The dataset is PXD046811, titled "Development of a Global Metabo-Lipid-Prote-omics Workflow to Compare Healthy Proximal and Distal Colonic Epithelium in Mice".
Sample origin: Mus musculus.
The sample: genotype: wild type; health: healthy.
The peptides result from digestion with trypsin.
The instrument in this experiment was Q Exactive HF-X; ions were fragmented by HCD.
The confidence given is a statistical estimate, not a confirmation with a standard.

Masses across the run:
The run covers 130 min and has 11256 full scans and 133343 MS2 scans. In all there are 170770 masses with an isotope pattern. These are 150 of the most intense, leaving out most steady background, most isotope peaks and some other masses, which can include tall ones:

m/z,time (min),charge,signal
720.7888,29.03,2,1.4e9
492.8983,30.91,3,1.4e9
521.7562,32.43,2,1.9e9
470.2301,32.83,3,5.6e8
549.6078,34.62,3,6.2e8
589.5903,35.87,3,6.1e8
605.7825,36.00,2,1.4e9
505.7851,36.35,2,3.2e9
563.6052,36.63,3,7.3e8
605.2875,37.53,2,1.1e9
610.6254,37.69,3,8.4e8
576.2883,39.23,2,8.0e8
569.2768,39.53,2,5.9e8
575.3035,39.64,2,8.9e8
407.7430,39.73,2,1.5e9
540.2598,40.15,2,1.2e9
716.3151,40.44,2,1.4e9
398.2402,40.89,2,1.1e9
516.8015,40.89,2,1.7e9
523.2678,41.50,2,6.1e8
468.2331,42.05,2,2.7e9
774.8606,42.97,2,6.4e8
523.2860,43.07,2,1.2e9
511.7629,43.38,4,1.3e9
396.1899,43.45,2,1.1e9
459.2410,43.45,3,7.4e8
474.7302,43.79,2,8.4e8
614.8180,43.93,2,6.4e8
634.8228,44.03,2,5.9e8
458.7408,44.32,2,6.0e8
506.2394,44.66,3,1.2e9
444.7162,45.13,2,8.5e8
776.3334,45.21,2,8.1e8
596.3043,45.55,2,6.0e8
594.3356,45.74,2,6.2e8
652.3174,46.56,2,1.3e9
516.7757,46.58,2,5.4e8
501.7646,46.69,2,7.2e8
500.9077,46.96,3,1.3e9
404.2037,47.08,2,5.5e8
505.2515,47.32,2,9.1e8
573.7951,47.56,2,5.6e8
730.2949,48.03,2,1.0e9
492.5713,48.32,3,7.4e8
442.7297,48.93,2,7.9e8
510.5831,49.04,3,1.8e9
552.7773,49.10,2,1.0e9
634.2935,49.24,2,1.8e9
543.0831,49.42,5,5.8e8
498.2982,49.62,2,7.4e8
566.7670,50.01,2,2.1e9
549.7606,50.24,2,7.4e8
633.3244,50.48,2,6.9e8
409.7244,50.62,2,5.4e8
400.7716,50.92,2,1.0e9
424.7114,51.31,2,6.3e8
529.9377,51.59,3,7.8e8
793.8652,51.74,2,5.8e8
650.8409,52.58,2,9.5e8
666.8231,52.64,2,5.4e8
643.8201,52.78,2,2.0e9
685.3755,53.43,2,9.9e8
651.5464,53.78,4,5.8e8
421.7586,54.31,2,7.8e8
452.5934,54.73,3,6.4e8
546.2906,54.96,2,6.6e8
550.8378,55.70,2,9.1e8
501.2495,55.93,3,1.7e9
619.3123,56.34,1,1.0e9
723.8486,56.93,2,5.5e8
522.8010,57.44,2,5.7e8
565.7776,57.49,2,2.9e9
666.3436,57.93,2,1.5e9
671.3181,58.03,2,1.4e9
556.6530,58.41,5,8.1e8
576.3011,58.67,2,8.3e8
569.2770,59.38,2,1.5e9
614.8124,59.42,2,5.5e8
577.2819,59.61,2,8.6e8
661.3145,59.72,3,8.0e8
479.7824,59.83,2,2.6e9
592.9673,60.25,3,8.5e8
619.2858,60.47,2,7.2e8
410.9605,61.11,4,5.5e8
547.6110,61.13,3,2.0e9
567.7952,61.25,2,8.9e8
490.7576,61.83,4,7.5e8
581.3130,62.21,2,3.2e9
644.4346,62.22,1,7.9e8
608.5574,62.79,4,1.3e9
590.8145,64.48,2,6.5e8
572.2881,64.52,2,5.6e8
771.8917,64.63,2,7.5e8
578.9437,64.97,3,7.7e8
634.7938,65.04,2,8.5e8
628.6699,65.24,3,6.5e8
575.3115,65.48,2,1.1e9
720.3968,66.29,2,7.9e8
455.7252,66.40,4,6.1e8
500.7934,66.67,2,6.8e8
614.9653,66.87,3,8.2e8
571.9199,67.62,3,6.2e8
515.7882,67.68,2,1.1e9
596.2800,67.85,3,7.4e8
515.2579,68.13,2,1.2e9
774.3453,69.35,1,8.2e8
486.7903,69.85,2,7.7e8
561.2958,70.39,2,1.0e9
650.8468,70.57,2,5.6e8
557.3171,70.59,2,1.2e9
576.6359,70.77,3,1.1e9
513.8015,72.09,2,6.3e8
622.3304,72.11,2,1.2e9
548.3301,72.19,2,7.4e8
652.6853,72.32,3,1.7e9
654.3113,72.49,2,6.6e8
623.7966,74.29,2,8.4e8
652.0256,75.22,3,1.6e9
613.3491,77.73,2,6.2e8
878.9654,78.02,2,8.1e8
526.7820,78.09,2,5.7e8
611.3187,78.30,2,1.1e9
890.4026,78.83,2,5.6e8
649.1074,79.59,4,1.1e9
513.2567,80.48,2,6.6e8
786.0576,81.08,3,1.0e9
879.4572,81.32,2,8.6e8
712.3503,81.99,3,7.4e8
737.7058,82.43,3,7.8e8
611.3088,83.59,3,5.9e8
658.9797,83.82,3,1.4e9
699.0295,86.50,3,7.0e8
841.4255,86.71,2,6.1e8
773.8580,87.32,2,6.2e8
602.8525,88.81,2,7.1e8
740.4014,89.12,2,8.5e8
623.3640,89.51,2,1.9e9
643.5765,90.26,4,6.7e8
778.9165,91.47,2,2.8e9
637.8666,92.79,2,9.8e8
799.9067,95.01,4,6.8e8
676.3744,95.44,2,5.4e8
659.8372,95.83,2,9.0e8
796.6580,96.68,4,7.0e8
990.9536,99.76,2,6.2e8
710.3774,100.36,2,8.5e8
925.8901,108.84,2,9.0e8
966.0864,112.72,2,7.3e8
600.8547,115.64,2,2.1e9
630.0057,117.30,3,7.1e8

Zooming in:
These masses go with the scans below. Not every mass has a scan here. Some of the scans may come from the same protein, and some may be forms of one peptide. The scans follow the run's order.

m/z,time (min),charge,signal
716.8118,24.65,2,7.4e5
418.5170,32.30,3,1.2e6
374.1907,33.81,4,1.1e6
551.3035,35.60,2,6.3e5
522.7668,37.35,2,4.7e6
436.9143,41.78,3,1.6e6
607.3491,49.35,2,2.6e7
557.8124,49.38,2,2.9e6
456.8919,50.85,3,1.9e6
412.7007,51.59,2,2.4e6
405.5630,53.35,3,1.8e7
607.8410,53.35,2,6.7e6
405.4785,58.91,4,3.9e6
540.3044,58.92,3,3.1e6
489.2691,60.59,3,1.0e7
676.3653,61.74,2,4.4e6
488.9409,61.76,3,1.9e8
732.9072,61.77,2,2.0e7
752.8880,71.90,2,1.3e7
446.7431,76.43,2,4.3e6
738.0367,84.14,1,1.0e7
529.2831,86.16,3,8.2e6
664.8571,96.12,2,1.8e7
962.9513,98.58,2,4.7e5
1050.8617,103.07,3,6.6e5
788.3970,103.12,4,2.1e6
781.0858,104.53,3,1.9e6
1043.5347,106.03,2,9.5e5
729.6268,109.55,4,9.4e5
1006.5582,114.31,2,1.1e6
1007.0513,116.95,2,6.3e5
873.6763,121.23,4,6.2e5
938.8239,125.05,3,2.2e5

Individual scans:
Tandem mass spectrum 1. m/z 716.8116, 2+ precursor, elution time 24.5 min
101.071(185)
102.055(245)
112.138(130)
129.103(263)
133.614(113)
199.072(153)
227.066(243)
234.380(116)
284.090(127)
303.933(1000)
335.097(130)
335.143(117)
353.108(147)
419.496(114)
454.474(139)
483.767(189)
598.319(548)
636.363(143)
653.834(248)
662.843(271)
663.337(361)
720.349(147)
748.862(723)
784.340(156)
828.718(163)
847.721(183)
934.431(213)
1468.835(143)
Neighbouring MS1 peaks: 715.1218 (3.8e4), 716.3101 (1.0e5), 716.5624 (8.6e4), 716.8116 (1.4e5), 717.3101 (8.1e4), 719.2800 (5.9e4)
Ions assigned: none made
What it could be: no confident match

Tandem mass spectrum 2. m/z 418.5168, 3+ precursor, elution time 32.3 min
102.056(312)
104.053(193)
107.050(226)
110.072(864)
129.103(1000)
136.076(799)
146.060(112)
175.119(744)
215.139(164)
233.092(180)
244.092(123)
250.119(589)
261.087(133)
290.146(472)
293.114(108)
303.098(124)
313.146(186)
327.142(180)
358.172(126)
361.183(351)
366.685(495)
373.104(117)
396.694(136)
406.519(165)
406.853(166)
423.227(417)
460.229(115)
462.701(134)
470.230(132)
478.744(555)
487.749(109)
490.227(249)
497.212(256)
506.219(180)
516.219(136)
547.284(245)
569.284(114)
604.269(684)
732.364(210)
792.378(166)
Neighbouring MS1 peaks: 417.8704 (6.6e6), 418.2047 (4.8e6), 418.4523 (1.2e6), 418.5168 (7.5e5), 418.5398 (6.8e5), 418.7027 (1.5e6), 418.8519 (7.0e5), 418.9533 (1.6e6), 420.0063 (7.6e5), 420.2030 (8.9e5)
Ions assigned: imm M (104.053); imm H (110.072); imm Y (136.076); y1 (175.119); y6++ (396.694); y6 (792.378)
What it could be:
1) MDQSPGYYHR [weak]
Further peaks fit a co-eluting peptide: NYEIKNEADR, charge 3, m/z 417.87; its peaks: y2 (290.146); y3 (361.183); y4 (490.227); y5 (604.269); y6 (732.364)

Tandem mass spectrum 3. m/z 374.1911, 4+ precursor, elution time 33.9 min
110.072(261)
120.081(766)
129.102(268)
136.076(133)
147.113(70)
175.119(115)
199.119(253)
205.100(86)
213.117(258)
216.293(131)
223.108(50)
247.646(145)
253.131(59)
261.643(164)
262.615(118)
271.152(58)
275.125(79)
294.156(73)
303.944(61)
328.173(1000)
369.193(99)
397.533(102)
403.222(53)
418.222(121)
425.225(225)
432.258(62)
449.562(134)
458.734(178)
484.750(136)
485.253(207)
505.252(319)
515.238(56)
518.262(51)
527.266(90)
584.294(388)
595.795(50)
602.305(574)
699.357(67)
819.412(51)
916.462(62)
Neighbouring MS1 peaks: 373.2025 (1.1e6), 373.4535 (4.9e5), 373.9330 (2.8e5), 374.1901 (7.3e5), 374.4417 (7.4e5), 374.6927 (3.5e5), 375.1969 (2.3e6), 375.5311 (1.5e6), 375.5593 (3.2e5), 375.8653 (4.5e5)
Ions assigned: imm H (110.072); imm F (120.081); y1-H2O (129.102); y1 (147.113); b2 (205.100); GVH internal (294.156); y9+++ (397.533); y11+++ (449.562); y7++ (458.734); y8-H2O++ (518.262); y8++ (527.266); y9++ (595.795); y6 (819.412); y7 (916.462)
What it could be:
1) FGVHHPSQDRWK [very strong]

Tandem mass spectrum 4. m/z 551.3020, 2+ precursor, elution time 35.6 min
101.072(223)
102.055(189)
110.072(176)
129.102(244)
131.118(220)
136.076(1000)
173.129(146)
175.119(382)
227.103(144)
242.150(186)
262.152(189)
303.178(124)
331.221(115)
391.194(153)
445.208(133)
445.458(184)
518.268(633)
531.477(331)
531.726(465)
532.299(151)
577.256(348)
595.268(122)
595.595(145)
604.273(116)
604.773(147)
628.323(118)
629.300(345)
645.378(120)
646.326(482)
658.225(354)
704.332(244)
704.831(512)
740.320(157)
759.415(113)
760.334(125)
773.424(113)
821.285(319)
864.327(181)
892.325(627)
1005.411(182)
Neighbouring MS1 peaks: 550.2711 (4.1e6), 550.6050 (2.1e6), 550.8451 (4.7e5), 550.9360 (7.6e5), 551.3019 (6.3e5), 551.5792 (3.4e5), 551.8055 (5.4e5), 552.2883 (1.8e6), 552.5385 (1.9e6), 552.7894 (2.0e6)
Ions assigned: imm Q (101.072); a2 (173.129); y1 (175.119); y2 (262.152); y6 (645.378); y7 (773.424)
What it could be:
1) LSQQLAQASR [moderate]

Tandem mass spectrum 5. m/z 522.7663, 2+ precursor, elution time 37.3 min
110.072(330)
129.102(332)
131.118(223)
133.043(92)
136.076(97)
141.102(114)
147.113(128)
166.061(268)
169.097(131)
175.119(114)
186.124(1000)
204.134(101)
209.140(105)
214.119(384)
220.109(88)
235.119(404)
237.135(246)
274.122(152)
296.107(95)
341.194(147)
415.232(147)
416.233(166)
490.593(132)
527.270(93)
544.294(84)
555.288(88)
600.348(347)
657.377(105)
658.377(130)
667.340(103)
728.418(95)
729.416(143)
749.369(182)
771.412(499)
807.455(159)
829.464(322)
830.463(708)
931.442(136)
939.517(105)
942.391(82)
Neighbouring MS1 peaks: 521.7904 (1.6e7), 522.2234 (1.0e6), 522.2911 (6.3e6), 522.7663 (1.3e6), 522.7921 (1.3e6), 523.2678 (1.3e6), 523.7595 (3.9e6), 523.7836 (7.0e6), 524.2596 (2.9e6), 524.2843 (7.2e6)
Ions assigned: imm C(cam) (133.043); y1 (175.119); b2 (274.122); y5 (600.348); y7 (771.412); y8 (931.442)
What it could be:
1) LC(cam)GNPNTLR [strong]

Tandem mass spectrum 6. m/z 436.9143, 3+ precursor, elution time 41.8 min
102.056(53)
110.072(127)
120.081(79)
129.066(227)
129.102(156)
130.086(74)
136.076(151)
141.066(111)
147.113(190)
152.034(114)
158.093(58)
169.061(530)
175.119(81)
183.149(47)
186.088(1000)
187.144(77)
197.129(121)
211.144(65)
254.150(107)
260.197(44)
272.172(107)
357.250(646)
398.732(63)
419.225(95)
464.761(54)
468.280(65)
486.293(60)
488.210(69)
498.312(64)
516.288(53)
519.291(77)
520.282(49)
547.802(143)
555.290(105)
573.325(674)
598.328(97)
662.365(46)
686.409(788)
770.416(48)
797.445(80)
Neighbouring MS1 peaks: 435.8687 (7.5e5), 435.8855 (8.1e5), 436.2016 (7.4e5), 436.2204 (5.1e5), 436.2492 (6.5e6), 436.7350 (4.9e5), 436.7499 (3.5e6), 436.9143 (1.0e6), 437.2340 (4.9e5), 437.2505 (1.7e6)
Ions assigned: imm E (102.056); y1-NH3 (158.093); y1 (175.119); a2 (187.144); b2-H2O (197.129); b3-H2O (254.150); y2 (272.172); b11++ (519.291); y11++ (547.802); y5 (555.290); y12++ (598.328); y7 (770.416)
What it could be:
1) LTGPGLSKGPEPR [very strong]

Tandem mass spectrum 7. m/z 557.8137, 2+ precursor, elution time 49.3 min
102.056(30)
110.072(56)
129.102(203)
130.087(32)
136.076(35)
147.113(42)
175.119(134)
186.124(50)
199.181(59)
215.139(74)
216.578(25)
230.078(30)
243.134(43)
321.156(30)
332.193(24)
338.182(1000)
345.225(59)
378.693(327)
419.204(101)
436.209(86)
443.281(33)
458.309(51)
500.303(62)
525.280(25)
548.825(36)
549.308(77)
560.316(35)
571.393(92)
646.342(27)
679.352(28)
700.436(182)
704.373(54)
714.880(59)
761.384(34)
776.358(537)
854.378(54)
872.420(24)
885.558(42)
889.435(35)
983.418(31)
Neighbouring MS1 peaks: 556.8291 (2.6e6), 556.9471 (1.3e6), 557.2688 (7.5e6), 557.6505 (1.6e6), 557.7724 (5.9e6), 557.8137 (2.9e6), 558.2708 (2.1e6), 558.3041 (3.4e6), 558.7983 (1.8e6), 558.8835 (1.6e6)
Ions assigned: imm E (102.056); y1 (175.119); b2 (230.078); y3 (345.225); y8++ (443.281); y4 (458.309); y9++ (500.303); y5 (571.393); y6 (700.436); y8 (885.558)
What it could be:
1) DNGKELIAVR [very strong]

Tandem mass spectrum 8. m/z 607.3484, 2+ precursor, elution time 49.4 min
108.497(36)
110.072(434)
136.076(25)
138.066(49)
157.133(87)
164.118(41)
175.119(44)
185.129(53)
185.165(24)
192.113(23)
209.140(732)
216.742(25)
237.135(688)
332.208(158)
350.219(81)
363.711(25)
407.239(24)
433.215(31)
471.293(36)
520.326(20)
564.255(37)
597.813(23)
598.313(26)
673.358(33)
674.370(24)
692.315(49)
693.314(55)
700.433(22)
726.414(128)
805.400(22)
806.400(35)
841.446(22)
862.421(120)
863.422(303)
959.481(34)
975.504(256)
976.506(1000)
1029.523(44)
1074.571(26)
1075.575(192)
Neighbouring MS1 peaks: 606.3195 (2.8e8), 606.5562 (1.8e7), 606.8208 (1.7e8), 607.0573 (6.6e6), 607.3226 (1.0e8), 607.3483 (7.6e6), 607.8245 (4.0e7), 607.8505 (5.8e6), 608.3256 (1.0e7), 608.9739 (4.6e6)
Ions assigned: y1 (175.119); y6 (700.433)
What it could be:
1) VDNGKELIAVR [weak]
Further peaks fit a co-eluting peptide: HVIGLQMGSNR, charge 2, m/z 606.32; its peaks: b2 (237.135); b3 (350.219); b4 (407.239); y4 (433.215); b5 (520.326); y5 (564.255); y6 (692.315); y7 (805.400); y8 (862.421); y9 (975.504); y10 (1074.571)

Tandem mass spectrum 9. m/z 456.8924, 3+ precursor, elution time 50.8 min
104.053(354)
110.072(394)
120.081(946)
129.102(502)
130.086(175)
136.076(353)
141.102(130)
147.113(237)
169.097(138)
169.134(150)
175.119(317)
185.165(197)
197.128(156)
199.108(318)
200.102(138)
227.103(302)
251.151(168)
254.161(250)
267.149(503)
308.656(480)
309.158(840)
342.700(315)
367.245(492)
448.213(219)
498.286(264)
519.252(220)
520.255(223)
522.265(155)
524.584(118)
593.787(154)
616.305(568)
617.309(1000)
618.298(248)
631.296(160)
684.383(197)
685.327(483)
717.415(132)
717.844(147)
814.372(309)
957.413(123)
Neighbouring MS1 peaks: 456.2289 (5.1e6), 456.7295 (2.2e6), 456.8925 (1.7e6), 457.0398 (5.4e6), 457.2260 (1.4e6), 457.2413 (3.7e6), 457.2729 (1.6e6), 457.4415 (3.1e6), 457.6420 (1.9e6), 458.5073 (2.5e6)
Ions assigned: imm M (104.053); imm H (110.072); y1-H2O (129.102); y1-NH3 (130.086); imm Y (136.076); y1 (147.113); b2 (200.102); y2-NH3 (267.149); y5 (631.296); y7 (957.413)
What it could be:
1) AQVIYYSEMHK [strong]

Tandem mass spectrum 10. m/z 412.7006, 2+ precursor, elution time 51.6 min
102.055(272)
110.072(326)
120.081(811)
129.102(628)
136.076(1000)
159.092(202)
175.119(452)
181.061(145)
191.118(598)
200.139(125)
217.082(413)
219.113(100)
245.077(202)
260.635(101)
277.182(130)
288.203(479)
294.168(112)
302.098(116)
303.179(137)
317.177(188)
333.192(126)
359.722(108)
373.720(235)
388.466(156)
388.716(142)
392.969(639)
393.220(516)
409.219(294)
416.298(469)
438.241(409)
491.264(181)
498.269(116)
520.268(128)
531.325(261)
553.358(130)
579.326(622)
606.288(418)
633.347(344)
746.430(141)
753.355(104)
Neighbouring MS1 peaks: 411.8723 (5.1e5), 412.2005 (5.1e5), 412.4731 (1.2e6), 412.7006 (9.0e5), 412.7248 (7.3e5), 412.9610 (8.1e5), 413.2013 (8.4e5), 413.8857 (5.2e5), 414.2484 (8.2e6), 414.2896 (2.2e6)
Ions assigned: imm F (120.081); y1-H2O (129.102); imm W (159.092); a2 (191.118); b2 (219.113); y2 (333.192); y4 (491.264); y5 (606.288); y6 (753.355)
What it could be:
1) AFDGTWK [very strong]

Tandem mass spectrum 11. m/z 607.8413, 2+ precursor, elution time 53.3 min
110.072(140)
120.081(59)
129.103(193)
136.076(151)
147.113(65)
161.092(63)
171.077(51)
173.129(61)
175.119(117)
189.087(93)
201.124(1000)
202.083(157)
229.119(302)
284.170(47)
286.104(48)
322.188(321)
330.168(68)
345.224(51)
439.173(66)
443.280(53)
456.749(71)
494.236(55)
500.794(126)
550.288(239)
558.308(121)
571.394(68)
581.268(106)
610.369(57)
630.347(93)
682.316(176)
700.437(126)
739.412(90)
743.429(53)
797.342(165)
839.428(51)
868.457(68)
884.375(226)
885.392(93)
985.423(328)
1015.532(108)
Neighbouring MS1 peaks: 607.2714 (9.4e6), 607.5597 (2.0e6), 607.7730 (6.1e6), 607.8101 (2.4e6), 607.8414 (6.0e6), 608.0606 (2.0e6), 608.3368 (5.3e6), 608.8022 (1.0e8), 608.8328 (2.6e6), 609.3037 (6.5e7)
Compared with scan 7, the neutral mass is about 100.06 Da heavier. The peaks in common include scan 7's y1, y3, y5, y6 and y8++.
Ions assigned: y1 (175.119); y3 (345.224); y8++ (443.280); y9++ (500.794); y10++ (558.308); y5 (571.394); y6 (700.437)
What it could be:
1) VDN(deam)GKELIAVR [strong]

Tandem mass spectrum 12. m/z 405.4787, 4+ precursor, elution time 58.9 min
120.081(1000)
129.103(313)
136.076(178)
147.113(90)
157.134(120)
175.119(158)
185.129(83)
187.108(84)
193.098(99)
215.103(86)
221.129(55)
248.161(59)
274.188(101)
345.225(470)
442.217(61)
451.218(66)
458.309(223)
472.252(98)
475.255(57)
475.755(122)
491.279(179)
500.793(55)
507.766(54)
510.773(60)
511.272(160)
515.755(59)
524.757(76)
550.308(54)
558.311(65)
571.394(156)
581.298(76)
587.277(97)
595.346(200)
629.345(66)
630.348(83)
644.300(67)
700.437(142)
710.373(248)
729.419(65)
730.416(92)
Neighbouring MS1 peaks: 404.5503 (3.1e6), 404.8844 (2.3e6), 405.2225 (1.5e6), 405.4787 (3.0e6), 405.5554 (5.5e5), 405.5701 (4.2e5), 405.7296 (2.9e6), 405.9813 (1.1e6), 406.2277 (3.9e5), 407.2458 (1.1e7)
Against scan 11, this peptide measures about 404.22 Da heavier. Recurring here: scan 11's y1, y3, y5, y6, y9++ and y10++.
Ions assigned: imm F (120.081); IA-CO internal (157.134); y1 (175.119); IA internal (185.129); VD-CO internal (187.108); VD internal (215.103); a2 (221.129); y2 (274.188); y3 (345.225); y4 (458.309); TRVD internal (472.252); y13+++ (491.279); y9++ (500.793); b9-H2O++ (515.755); b9++ (524.757); y10++ (558.311); y5 (571.394); b10++ (581.298); y6 (700.437)
What it could be:
1) FTRVDN(deam)GKELIAVR [very strong]

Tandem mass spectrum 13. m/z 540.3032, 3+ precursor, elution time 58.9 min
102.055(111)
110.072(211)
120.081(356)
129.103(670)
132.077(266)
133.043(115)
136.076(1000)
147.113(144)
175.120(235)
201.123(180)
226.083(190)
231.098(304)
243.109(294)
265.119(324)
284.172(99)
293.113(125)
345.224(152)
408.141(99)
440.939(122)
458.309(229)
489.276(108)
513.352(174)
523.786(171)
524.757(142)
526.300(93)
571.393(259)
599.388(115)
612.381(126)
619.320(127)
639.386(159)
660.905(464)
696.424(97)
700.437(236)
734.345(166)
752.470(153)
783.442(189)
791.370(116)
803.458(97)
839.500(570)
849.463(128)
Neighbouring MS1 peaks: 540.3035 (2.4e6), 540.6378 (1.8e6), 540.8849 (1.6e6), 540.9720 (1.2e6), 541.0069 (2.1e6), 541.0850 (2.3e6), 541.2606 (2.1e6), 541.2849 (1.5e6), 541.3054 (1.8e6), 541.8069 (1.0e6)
The same neutral mass as scan 12, at another charge and at about the same time. Recurring here: that scan's b9++, y1, y3, y4, y5 and y6.
Ions assigned: imm E (102.055); imm F (120.081); y1 (175.120); y3 (345.224); y4 (458.309); b9++ (524.757); y5 (571.393); b5 (619.320); y6 (700.437); b6 (734.345); b7 (791.370)
What it could be:
1) FTRVDN(deam)GKELIAVR [very strong]

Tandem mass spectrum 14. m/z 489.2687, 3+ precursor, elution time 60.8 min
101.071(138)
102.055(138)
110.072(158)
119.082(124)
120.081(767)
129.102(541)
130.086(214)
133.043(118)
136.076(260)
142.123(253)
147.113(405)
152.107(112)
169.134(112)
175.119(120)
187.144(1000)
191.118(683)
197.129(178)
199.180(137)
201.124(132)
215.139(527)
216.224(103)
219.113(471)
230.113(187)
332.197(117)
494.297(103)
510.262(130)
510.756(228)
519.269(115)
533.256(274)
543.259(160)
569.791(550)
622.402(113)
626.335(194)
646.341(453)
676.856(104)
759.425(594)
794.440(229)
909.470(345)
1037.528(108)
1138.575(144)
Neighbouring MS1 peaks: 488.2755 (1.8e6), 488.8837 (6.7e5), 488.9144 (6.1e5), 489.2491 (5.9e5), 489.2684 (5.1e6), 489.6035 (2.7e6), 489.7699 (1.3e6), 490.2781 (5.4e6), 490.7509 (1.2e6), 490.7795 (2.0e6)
Ions assigned: imm Q (101.071); imm F (120.081); y1-H2O (129.102); y1-NH3 (130.086); y1 (147.113); a2 (187.144); b2-H2O (197.129); TV internal (201.124); b2 (215.139); TQ internal (230.113); y4 (494.297); y9-H2O++ (510.262); y9-NH3++ (510.756); y9++ (519.269); y10++ (569.791); y11++ (626.335); y12++ (676.856); y7 (794.440); y8 (909.470); y9 (1037.528); y10 (1138.575)
What it could be:
1) LTITQDGN(deam)KFTVK [strong]

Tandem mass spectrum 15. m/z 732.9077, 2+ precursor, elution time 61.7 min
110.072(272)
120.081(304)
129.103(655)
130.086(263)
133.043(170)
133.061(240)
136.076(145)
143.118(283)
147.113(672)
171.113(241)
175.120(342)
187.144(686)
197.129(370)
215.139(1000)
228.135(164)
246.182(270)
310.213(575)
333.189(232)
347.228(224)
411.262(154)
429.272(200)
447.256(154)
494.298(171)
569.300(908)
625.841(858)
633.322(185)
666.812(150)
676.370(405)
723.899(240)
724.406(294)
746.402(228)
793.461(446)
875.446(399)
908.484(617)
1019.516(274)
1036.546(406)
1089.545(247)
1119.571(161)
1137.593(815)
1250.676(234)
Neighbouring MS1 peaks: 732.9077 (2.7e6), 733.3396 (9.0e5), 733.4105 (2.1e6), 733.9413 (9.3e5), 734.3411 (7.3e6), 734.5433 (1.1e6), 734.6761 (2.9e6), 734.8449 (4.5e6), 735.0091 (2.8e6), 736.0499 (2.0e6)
Relative to scan 14, the neutral mass is about 0.98 Da lighter. The peaks in common include scan 14's b2, y1 and y4. Shifted by that mass, divided by the ion's charge: scan 14's y7 to 793.461, y8 to 908.484, y9 to 1036.546, y10 to 1137.593, y10++ to 569.300.
Ions assigned: imm F (120.081); y1-H2O (129.103); y1-NH3 (130.086); y1 (147.113); a2 (187.144); b2-H2O (197.129); b2 (215.139); y2 (246.182); b3-H2O (310.213); y3 (347.228); b4-H2O (411.262); b4 (429.272); y4 (494.298); y10++ (569.300); y11++ (625.841); y12++ (676.370); precursor-H2O++ (723.899); precursor-H2O++ isotope (724.406); y7 (793.461); y8 (908.484); y9-NH3 (1019.516); y9 (1036.546); y10-H2O (1119.571); y10 (1137.593); y11 (1250.676)
What it could be:
1) LTITQDGNKFTVK [very strong]

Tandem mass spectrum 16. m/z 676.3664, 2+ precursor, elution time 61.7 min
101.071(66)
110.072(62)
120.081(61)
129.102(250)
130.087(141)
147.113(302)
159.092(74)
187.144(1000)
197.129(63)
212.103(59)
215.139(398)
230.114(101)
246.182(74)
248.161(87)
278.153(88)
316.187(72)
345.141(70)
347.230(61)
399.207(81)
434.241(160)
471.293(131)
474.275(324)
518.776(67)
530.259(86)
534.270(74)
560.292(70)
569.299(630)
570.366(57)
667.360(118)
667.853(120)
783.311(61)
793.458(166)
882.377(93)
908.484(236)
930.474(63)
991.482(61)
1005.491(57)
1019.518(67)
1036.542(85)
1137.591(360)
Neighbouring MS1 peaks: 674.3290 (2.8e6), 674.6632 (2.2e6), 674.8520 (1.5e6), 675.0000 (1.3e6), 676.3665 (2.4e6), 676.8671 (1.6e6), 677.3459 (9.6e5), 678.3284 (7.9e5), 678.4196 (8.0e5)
Compared with scan 15, this peptide measures about 113.08 Da lighter. The two peak together, so the shorter may have broken off the longer in the ion source. Shared peaks include that scan's y1, y2, y3, y7, y8, y9, y10 and y10++. Shifted by that mass: scan 15's b4 to 316.187 (b3 here).
Ions assigned: imm Q (101.071); imm F (120.081); y1-H2O (129.102); y1-NH3 (130.087); y1 (147.113); a2 (187.144); b2-H2O (197.129); TQ-H2O internal (212.103); b2 (215.139); TQ internal (230.114); y2 (246.182); b3 (316.187); TQD internal (345.141); y3 (347.230); y9++ (518.776); y10-H2O++ (560.292); y10++ (569.299); precursor-H2O++ (667.360); precursor-NH3++ (667.853); y7 (793.458); y8 (908.484); y9-NH3 (1019.518); y9 (1036.542); y10 (1137.591)
What it could be:
1) TITQDGNKFTVK [very strong]

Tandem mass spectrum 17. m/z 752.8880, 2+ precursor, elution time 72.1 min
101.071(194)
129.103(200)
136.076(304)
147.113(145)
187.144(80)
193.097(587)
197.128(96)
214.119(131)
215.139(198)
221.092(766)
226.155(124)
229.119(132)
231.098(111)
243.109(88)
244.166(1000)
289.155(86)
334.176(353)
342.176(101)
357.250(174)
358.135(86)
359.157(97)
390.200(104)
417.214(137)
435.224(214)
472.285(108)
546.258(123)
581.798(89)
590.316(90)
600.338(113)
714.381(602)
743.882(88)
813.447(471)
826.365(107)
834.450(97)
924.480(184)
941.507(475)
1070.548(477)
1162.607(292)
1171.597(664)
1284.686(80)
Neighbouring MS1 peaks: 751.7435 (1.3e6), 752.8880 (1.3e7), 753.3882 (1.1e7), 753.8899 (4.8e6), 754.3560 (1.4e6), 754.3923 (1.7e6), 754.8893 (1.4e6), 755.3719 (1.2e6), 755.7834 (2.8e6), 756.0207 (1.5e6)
Ions assigned: imm Q (101.071); y1-H2O (129.103); imm Y (136.076); y1 (147.113); LT-CO internal (187.144); a2 (193.097); LT-H2O internal (197.128); VN internal (214.119); LT internal (215.139); b2 (221.092); y2-H2O (226.155); DL internal (229.119); TE internal (231.098); NQ internal (243.109); y2 (244.166); b3 (334.176); QVN internal (342.176); y3 (357.250); NQD internal (358.135); TEQ internal (359.157); b4-H2O (417.214); b4 (435.224); b5-H2O (546.258); y5 (600.338); y6 (714.381); precursor-H2O++ (743.882); y7 (813.447); y8-NH3 (924.480); y8 (941.507); y9 (1070.548); y10 (1171.597); y11 (1284.686)
What it could be:
1) GYLTEQVNQDLPK [very strong]

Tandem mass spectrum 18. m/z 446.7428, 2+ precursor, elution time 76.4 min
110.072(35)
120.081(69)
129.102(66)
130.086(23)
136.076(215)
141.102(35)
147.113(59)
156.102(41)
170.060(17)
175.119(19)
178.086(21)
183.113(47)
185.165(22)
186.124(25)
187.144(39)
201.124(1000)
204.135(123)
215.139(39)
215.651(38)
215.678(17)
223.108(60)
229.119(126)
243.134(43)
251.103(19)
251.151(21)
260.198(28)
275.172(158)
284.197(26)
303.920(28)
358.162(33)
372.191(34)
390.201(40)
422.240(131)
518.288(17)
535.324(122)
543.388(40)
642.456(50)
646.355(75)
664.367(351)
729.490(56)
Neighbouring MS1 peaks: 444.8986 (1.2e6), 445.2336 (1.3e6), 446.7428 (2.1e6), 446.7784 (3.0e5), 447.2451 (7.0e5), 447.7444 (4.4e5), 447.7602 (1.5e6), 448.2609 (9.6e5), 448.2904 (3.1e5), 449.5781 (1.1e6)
Ions assigned: imm F (120.081); y1-H2O (129.102); y1-NH3 (130.086); y1 (147.113); y2-H2O (186.124); a2 (201.124); y2 (204.135); IE-CO internal (215.139); b2 (229.119); IE internal (243.134); y3 (275.172); b3 (358.162); ELF-H2O internal (372.191); ELF internal (390.201); y4 (422.240); y5 (535.324); y6-H2O (646.355); y6 (664.367)
What it could be:
1) DIELFAGK [very strong]

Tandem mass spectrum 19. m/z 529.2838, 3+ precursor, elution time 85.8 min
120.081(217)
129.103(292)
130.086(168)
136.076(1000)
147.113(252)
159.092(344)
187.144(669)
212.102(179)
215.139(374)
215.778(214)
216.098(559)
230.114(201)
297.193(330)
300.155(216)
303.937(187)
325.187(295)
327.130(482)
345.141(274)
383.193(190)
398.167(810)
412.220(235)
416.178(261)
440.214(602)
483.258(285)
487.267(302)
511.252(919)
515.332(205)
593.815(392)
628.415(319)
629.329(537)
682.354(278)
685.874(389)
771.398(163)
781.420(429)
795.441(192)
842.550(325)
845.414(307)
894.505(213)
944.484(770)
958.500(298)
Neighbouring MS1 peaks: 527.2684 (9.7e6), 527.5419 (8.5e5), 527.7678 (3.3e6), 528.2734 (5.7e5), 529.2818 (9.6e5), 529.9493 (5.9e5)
Ions assigned: y1-H2O (129.103); y1-NH3 (130.086); y1 (147.113); imm W (159.092); b2 (216.098); b4-NH3 (383.193); y4 (487.267); y10++ (593.815); y11++ (629.329); y12++ (685.874)
What it could be:
1) TNLAMMRPALPGWK [strong]

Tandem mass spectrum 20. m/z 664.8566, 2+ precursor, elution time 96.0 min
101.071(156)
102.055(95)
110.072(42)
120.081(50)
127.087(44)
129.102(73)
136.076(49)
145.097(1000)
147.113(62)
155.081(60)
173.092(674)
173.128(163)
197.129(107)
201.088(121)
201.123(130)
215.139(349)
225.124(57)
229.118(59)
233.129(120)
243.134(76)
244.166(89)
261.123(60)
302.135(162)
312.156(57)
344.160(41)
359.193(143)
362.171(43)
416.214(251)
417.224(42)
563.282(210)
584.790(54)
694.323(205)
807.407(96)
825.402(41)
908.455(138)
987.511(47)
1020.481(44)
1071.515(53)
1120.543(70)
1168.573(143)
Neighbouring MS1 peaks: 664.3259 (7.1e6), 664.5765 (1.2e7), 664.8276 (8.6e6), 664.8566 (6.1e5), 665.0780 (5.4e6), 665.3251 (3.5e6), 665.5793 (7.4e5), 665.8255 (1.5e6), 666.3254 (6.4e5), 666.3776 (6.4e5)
Ions assigned: a1 (102.055); a2 (201.123); b2 (229.118); y3-NH3 (344.160); y9 (987.511)
What it could be:
1) EVLAELEALEGR [weak]
Further peaks fit a co-eluting peptide: TAELSLDQFHDKTPYTIMFGPDK, charge 4, m/z 664.32; its peaks: y1 (147.113); b2 (173.092); b3 (302.135); y3 (359.193); y4 (416.214); y5 (563.282); y6 (694.323); y7 (807.407); y8 (908.455); y9 (1071.515); y10 (1168.573)

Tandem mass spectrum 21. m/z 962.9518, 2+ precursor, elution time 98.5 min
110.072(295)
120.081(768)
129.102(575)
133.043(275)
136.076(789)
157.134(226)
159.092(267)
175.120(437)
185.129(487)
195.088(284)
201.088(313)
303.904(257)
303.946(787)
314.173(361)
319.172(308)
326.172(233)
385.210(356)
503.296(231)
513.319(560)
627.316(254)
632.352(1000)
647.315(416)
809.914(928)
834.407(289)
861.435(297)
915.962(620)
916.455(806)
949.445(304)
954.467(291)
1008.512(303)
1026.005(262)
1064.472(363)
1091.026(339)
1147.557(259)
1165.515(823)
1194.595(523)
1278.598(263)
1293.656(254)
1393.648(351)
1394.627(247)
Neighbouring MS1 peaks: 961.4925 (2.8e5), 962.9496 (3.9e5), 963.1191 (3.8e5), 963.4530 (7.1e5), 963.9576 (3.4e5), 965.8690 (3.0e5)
Ions assigned: imm F (120.081); a2 (157.134); y1 (175.120); b2 (185.129); b3 (314.173); b4 (385.210); y5 (632.352); b6 (647.315); y7 (834.407); b8 (861.435); y8 (949.445); y9 (1064.472); y10 (1165.515); y11 (1278.598); y12 (1393.648)
What it could be:
1) LAEAFDITDDSDPFNVR [very strong]

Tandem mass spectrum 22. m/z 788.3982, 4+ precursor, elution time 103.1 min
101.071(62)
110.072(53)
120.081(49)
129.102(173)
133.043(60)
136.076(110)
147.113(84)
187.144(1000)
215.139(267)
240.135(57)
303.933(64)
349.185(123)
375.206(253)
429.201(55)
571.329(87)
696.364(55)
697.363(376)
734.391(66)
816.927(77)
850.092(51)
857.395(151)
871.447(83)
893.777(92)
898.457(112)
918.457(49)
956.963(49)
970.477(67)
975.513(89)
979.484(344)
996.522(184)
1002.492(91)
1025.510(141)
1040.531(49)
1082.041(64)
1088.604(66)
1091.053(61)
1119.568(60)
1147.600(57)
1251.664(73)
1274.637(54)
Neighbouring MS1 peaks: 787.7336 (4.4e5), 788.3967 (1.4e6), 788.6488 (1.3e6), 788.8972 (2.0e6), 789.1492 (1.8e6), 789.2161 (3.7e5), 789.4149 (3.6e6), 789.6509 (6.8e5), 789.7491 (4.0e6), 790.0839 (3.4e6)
Ions assigned: imm Q (101.071); imm H (110.072); imm C(cam) (133.043); a2 (187.144); b2 (215.139); y6++ (349.185); y7++ (429.201); y6 (697.363); y22+++ (850.092); y7 (857.395); b24+++ (893.777); y16++ (956.963); y8 (970.477); y26+++ (979.484); y18++ (1082.041); b20++ (1091.053); b21++ (1147.600); y22++ (1274.637)
What it could be:
1) TLGSLMGSQLLHMRPGELQMLC(cam)PQEAPR [strong]

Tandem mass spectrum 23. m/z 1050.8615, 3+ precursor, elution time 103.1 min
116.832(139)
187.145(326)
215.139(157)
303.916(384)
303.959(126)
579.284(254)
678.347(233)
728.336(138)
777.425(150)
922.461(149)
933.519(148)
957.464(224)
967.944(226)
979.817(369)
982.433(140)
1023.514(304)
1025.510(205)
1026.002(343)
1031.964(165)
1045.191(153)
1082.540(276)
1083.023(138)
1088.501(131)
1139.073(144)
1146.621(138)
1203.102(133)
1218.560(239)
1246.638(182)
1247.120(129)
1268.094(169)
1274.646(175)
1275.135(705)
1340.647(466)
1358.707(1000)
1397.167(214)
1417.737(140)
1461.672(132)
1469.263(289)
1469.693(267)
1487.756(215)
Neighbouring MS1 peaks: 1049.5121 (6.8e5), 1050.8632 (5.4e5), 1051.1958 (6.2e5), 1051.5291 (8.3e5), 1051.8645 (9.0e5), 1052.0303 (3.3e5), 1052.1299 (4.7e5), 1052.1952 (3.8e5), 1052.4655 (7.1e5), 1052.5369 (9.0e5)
Ions assigned: a2 (187.145); b2 (215.139); y17++ (1025.510); precursor-NH3+++ (1045.191); b20-NH3++ (1082.540); b21-NH3++ (1139.073); y22++ (1274.646)
What it could be:
1) TLGSLMGSQLLHMRPGELQMLC(cam)PQEAPR [weak]

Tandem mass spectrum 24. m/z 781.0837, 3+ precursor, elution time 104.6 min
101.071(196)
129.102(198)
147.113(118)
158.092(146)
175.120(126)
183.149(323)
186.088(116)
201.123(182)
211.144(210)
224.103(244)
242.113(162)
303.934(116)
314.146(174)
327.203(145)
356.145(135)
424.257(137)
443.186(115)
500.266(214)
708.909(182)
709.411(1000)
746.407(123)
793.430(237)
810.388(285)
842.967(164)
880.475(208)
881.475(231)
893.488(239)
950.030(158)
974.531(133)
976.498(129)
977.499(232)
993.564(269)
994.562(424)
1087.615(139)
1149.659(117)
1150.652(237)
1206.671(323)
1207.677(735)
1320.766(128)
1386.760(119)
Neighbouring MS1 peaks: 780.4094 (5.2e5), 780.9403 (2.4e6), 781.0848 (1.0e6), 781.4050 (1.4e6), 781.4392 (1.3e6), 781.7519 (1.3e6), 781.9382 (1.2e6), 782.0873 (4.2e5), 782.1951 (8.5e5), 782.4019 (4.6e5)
Ions assigned: imm Q (101.071); a2 (158.092); y1 (175.120); b2 (186.088); b3 (314.146); b4 (443.186); y6 (746.407); y14++ (793.430); b8-NH3 (810.388); y15++ (842.967); y16++ (893.488); y17++ (950.030); y8 (974.531); y9 (1087.615); y12 (1386.760)
What it could be:
1) NAQELTVAQGEILEVLDQSKR [very strong]
Further peaks fit a co-eluting peptide: GSPLGGVITNYLLEK, charge 2, m/z 780.94; its peaks: y1 (147.113); b3 (242.113); y7 (880.475); y8 (993.564); y10 (1149.659); y11 (1206.671)

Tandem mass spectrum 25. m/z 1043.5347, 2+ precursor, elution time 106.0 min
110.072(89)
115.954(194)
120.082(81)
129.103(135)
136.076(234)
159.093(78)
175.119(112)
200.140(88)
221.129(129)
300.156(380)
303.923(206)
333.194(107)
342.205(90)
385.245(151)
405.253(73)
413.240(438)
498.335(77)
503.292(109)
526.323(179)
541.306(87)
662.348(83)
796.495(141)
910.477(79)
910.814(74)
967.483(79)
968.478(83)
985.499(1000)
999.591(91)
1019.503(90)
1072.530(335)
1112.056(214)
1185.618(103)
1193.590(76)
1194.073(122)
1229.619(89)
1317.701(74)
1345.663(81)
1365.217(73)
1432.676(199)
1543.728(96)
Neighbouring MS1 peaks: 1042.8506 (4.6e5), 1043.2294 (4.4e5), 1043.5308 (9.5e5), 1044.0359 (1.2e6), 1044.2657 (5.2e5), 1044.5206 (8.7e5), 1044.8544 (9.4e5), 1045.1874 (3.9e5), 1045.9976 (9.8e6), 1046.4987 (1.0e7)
Ions assigned: y1-H2O (129.103); imm W (159.093); b3 (300.156); y2 (333.194); IDL internal (342.205); a4 (385.245); b4 (413.240); b5 (526.323); y5 (662.348); y8-H2O (967.483); y8-NH3 (968.478); y8 (985.499); y9 (1072.530); y10 (1185.618); y12 (1432.676); y13-NH3 (1543.728)
What it could be:
1) AIDLLQSC(cam)LSPPEDTLWK [very strong]

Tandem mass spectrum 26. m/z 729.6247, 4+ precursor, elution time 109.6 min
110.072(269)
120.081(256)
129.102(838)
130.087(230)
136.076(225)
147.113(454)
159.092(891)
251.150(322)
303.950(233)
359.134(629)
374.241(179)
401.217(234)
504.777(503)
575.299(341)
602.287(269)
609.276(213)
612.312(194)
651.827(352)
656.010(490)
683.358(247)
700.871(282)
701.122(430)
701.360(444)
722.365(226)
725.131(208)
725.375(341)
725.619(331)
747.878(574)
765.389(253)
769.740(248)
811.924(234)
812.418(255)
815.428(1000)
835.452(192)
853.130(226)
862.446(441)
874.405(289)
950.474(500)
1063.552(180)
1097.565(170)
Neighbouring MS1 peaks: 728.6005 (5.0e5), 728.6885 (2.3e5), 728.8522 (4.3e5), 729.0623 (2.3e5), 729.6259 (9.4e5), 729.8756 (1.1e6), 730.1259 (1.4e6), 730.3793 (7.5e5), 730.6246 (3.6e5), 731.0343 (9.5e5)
Ions assigned: imm H (110.072); y1-H2O (129.102); y1-NH3 (130.087); imm Y (136.076); y1 (147.113); imm W (159.092); LH internal (251.150); b3 (359.134); y3 (374.241); y8++ (504.777); y14+++ (575.299); b5 (609.276); y16+++ (656.010); y11++ (683.358); y23++++ (700.871); y23++++ isotope (701.122); b6 (722.365); precursor-H2O++++ (725.131); precursor-NH3++++ (725.375); y12++ (747.878); y19+++ (769.740); y13++ (811.924); y13++ isotope (812.418); y20+++ (815.428); b7 (835.452); y21+++ (853.130); y14++ (862.446); b8 (950.474); b9 (1063.552); y18++ (1097.565)
What it could be:
1) DGWLHLLDIETKEELDSYRLDNIK [very strong]

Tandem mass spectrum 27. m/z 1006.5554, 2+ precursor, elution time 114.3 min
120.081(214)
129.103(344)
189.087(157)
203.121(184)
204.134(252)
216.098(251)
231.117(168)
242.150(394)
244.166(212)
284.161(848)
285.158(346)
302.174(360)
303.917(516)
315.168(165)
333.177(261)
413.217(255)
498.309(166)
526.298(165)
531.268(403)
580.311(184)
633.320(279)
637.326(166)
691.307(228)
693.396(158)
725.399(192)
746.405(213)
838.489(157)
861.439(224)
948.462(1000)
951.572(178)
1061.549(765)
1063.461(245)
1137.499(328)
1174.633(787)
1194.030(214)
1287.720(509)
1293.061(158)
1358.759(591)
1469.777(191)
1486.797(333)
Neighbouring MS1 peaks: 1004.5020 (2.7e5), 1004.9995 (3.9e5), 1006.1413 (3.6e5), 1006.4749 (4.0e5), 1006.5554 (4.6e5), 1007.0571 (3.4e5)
Ions assigned: y1-H2O (129.103); y2 (204.134); b2 (242.150); NGL internal (285.158); y3-H2O (315.168); y3 (333.177); b4 (413.217); b5 (526.298); y10++ (531.268); y6 (633.320); b6-NH3 (637.326); b7 (725.399); y7 (746.405); b8 (838.489); y8 (861.439); y9 (948.462); b9 (951.572); y10 (1061.549); y11 (1174.633); y12 (1287.720); y13 (1358.759); y14-NH3 (1469.777); y14 (1486.797)
What it could be:
1) LQNGLQALLISDLSNVEGK [very strong]

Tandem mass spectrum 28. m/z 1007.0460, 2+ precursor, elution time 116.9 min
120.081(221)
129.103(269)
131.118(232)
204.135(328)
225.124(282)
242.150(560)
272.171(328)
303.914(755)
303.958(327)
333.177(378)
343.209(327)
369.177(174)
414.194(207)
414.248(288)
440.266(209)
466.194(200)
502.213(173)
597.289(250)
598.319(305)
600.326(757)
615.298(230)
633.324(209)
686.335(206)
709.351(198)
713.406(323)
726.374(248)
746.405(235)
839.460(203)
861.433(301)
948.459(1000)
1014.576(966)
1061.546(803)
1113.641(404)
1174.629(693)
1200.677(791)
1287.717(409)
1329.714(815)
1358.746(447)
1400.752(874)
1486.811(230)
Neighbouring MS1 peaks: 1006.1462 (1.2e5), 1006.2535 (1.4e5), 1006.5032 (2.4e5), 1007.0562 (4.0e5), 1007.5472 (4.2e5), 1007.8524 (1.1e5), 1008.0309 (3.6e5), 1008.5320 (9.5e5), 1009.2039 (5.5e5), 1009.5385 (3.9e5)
Compared with scan 27, this peptide measures about 0.98 Da heavier. The peaks in common include that scan's y7, y8, y9, y10, y11, y12, y13 and y14. Moved by the same mass: scan 27's b4 to 414.194, b7 to 726.374, b8 to 839.460.
Ions assigned: y1-H2O (129.103); y2 (204.135); b2-NH3 (225.124); b2 (242.150); y3 (333.177); b4 (414.194); y6 (633.324); b7-NH3 (709.351); b7 (726.374); y7 (746.405); b8 (839.460); y8 (861.433); y9 (948.459); y10 (1061.546); y11 (1174.629); y12 (1287.717); y13 (1358.746); y14 (1486.811)
What it could be:
1) LQN(deam)GLQALLISDLSNVEGK [very strong]

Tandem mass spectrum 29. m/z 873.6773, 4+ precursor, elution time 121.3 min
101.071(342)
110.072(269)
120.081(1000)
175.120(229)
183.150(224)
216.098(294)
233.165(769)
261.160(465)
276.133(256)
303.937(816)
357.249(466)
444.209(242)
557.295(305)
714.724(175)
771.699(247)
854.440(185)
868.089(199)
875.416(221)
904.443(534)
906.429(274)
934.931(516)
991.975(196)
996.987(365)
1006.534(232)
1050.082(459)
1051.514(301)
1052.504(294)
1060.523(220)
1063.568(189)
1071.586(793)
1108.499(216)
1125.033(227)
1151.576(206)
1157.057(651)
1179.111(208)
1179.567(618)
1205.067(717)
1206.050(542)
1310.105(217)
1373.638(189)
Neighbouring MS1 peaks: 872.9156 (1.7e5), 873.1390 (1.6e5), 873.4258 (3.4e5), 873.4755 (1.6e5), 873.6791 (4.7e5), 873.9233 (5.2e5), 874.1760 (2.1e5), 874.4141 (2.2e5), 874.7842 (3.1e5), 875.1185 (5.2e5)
Ions assigned: imm Q (101.071); imm H (110.072); imm F (120.081); y1 (175.120); b4 (444.209); b5 (557.295); b8-NH3 (854.440); y9 (1006.534); y18-H2O++ (1051.514); y18++ (1060.523); b10-H2O (1063.568); y19++ (1125.033); y20++ (1205.067); y22++ (1310.105)
What it could be:
1) ISQDLLSNPLC(cam)EQDQDFLHMVTALDTAMKR selected as M+2 [moderate]
2) ISQDLLSN(deam)PLC(cam)EQDQDFLHMVTALDTAMKR selected as M+1 [very weak]
Deamidation and a 13C precursor both add about 1 Da.

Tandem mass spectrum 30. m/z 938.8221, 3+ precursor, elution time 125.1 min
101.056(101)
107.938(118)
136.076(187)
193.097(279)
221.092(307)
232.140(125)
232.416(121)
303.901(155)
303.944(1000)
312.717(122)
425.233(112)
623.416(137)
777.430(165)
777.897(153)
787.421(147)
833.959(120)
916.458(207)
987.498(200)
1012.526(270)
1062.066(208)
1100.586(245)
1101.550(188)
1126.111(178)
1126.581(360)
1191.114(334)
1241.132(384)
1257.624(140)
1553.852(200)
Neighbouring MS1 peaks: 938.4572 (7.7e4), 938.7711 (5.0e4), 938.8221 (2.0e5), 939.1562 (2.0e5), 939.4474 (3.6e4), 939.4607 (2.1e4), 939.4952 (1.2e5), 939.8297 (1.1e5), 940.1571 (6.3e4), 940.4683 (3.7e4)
Ions assigned: imm Y (136.076); a2 (193.097); b2 (221.092); y2 (232.140); y14++ (777.430); y7 (787.421); y15++ (833.959); y8 (916.458); y9 (987.498); y18++ (1012.526); y19++ (1062.066); y10 (1100.586); y20++ (1126.111); b20-H2O++ (1126.581); y22++ (1241.132); y14 (1553.852)
What it could be:
1) GYLTEQVNQDLPKEVLAELEALEGR [very strong]

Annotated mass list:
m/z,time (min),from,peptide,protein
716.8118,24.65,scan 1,unlabelled,-
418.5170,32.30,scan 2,MDQSPGYYHR (uncertain),"Grtp1, if the peptide is right"
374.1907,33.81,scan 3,FGVHHPSQDRWK,Eps8l3
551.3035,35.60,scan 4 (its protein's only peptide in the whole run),LSQQLAQASR (uncertain),"Bicdl2, if the peptide is right (rests on one peptide)"
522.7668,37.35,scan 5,LC(cam)GNPNTLR,Tbcc
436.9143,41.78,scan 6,LTGPGLSKGPEPR,Mzb1
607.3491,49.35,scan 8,VDNGKELIAVR (uncertain),"Fabp2, if the peptide is right"
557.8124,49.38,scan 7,DNGKELIAVR,Fabp2
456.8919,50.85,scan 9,AQVIYYSEMHK,Bin3
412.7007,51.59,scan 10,AFDGTWK,Fabp2
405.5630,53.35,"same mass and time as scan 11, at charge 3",VDN(deam)GKELIAVR,Fabp2
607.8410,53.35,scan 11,VDN(deam)GKELIAVR,Fabp2
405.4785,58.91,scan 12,FTRVDN(deam)GKELIAVR,Fabp2
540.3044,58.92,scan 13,FTRVDN(deam)GKELIAVR,Fabp2
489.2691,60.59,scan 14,LTITQDGN(deam)KFTVK,Fabp2
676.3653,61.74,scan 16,TITQDGNKFTVK,Fabp2
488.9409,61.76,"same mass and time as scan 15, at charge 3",LTITQDGNKFTVK,Fabp2
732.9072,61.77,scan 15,LTITQDGNKFTVK,Fabp2
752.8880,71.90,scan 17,GYLTEQVNQDLPK,Pck2
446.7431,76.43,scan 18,DIELFAGK,Eps8l3
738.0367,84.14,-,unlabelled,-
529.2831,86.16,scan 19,TNLAMMRPALPGWK,Pck2
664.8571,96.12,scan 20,EVLAELEALEGR (uncertain),"Pck2, if the peptide is right"
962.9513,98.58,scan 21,LAEAFDITDDSDPFNVR,Nfx1
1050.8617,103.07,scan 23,TLGSLMGSQLLHMRPGELQMLC(cam)PQEAPR (uncertain),"Eps8l3, if the peptide is right"
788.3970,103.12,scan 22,TLGSLMGSQLLHMRPGELQMLC(cam)PQEAPR,Eps8l3
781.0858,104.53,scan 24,NAQELTVAQGEILEVLDQSKR,Eps8l3
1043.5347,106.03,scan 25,AIDLLQSC(cam)LSPPEDTLWK,Eps8l3
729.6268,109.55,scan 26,DGWLHLLDIETKEELDSYRLDNIK,Eps8l3
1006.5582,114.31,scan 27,LQNGLQALLISDLSNVEGK,Nrdc
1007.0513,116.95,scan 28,LQN(deam)GLQALLISDLSNVEGK,Nrdc
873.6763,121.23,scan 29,ISQDLLSNPLC(cam)EQDQDFLHMVTALDTAMKR selected as M+2 (uncertain),Bin3
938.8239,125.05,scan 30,GYLTEQVNQDLPKEVLAELEALEGR,Pck2

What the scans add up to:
- Scans 3, 18, 22, 24, 25 and 26: 6 peptides of Epidermal growth factor receptor kinase substrate 8-like protein 3 (Eps8l3, Q91WL0). These scans cover residues 74-97, 157-168, 255-262, 355-372, 472-492 and 557-584 of its 600 residues. Scan 23 may belong here too.
- Scans 7, 10, 11, 12, 13, 14, 15 and 16: 6 peptides of Fatty acid-binding protein, intestinal (Fabp2, P55050). These scans cover residues 2-8, 39-51 and 94-107 of its 132 residues. Scan 8 may belong here too.
- Scans 9 and 29: 2 peptides of Bridging integrator 3 (Bin3, Q9JI08). These scans cover residues 62-91 and 204-214 of its 253 residues.
- Scans 17, 19 and 30: 3 peptides of Phosphoenolpyruvate carboxykinase [GTP], mitochondrial (Pck2, Q8BH04). These scans cover residues 309-322 and 612-636 of its 640 residues. Scan 20 may belong here too.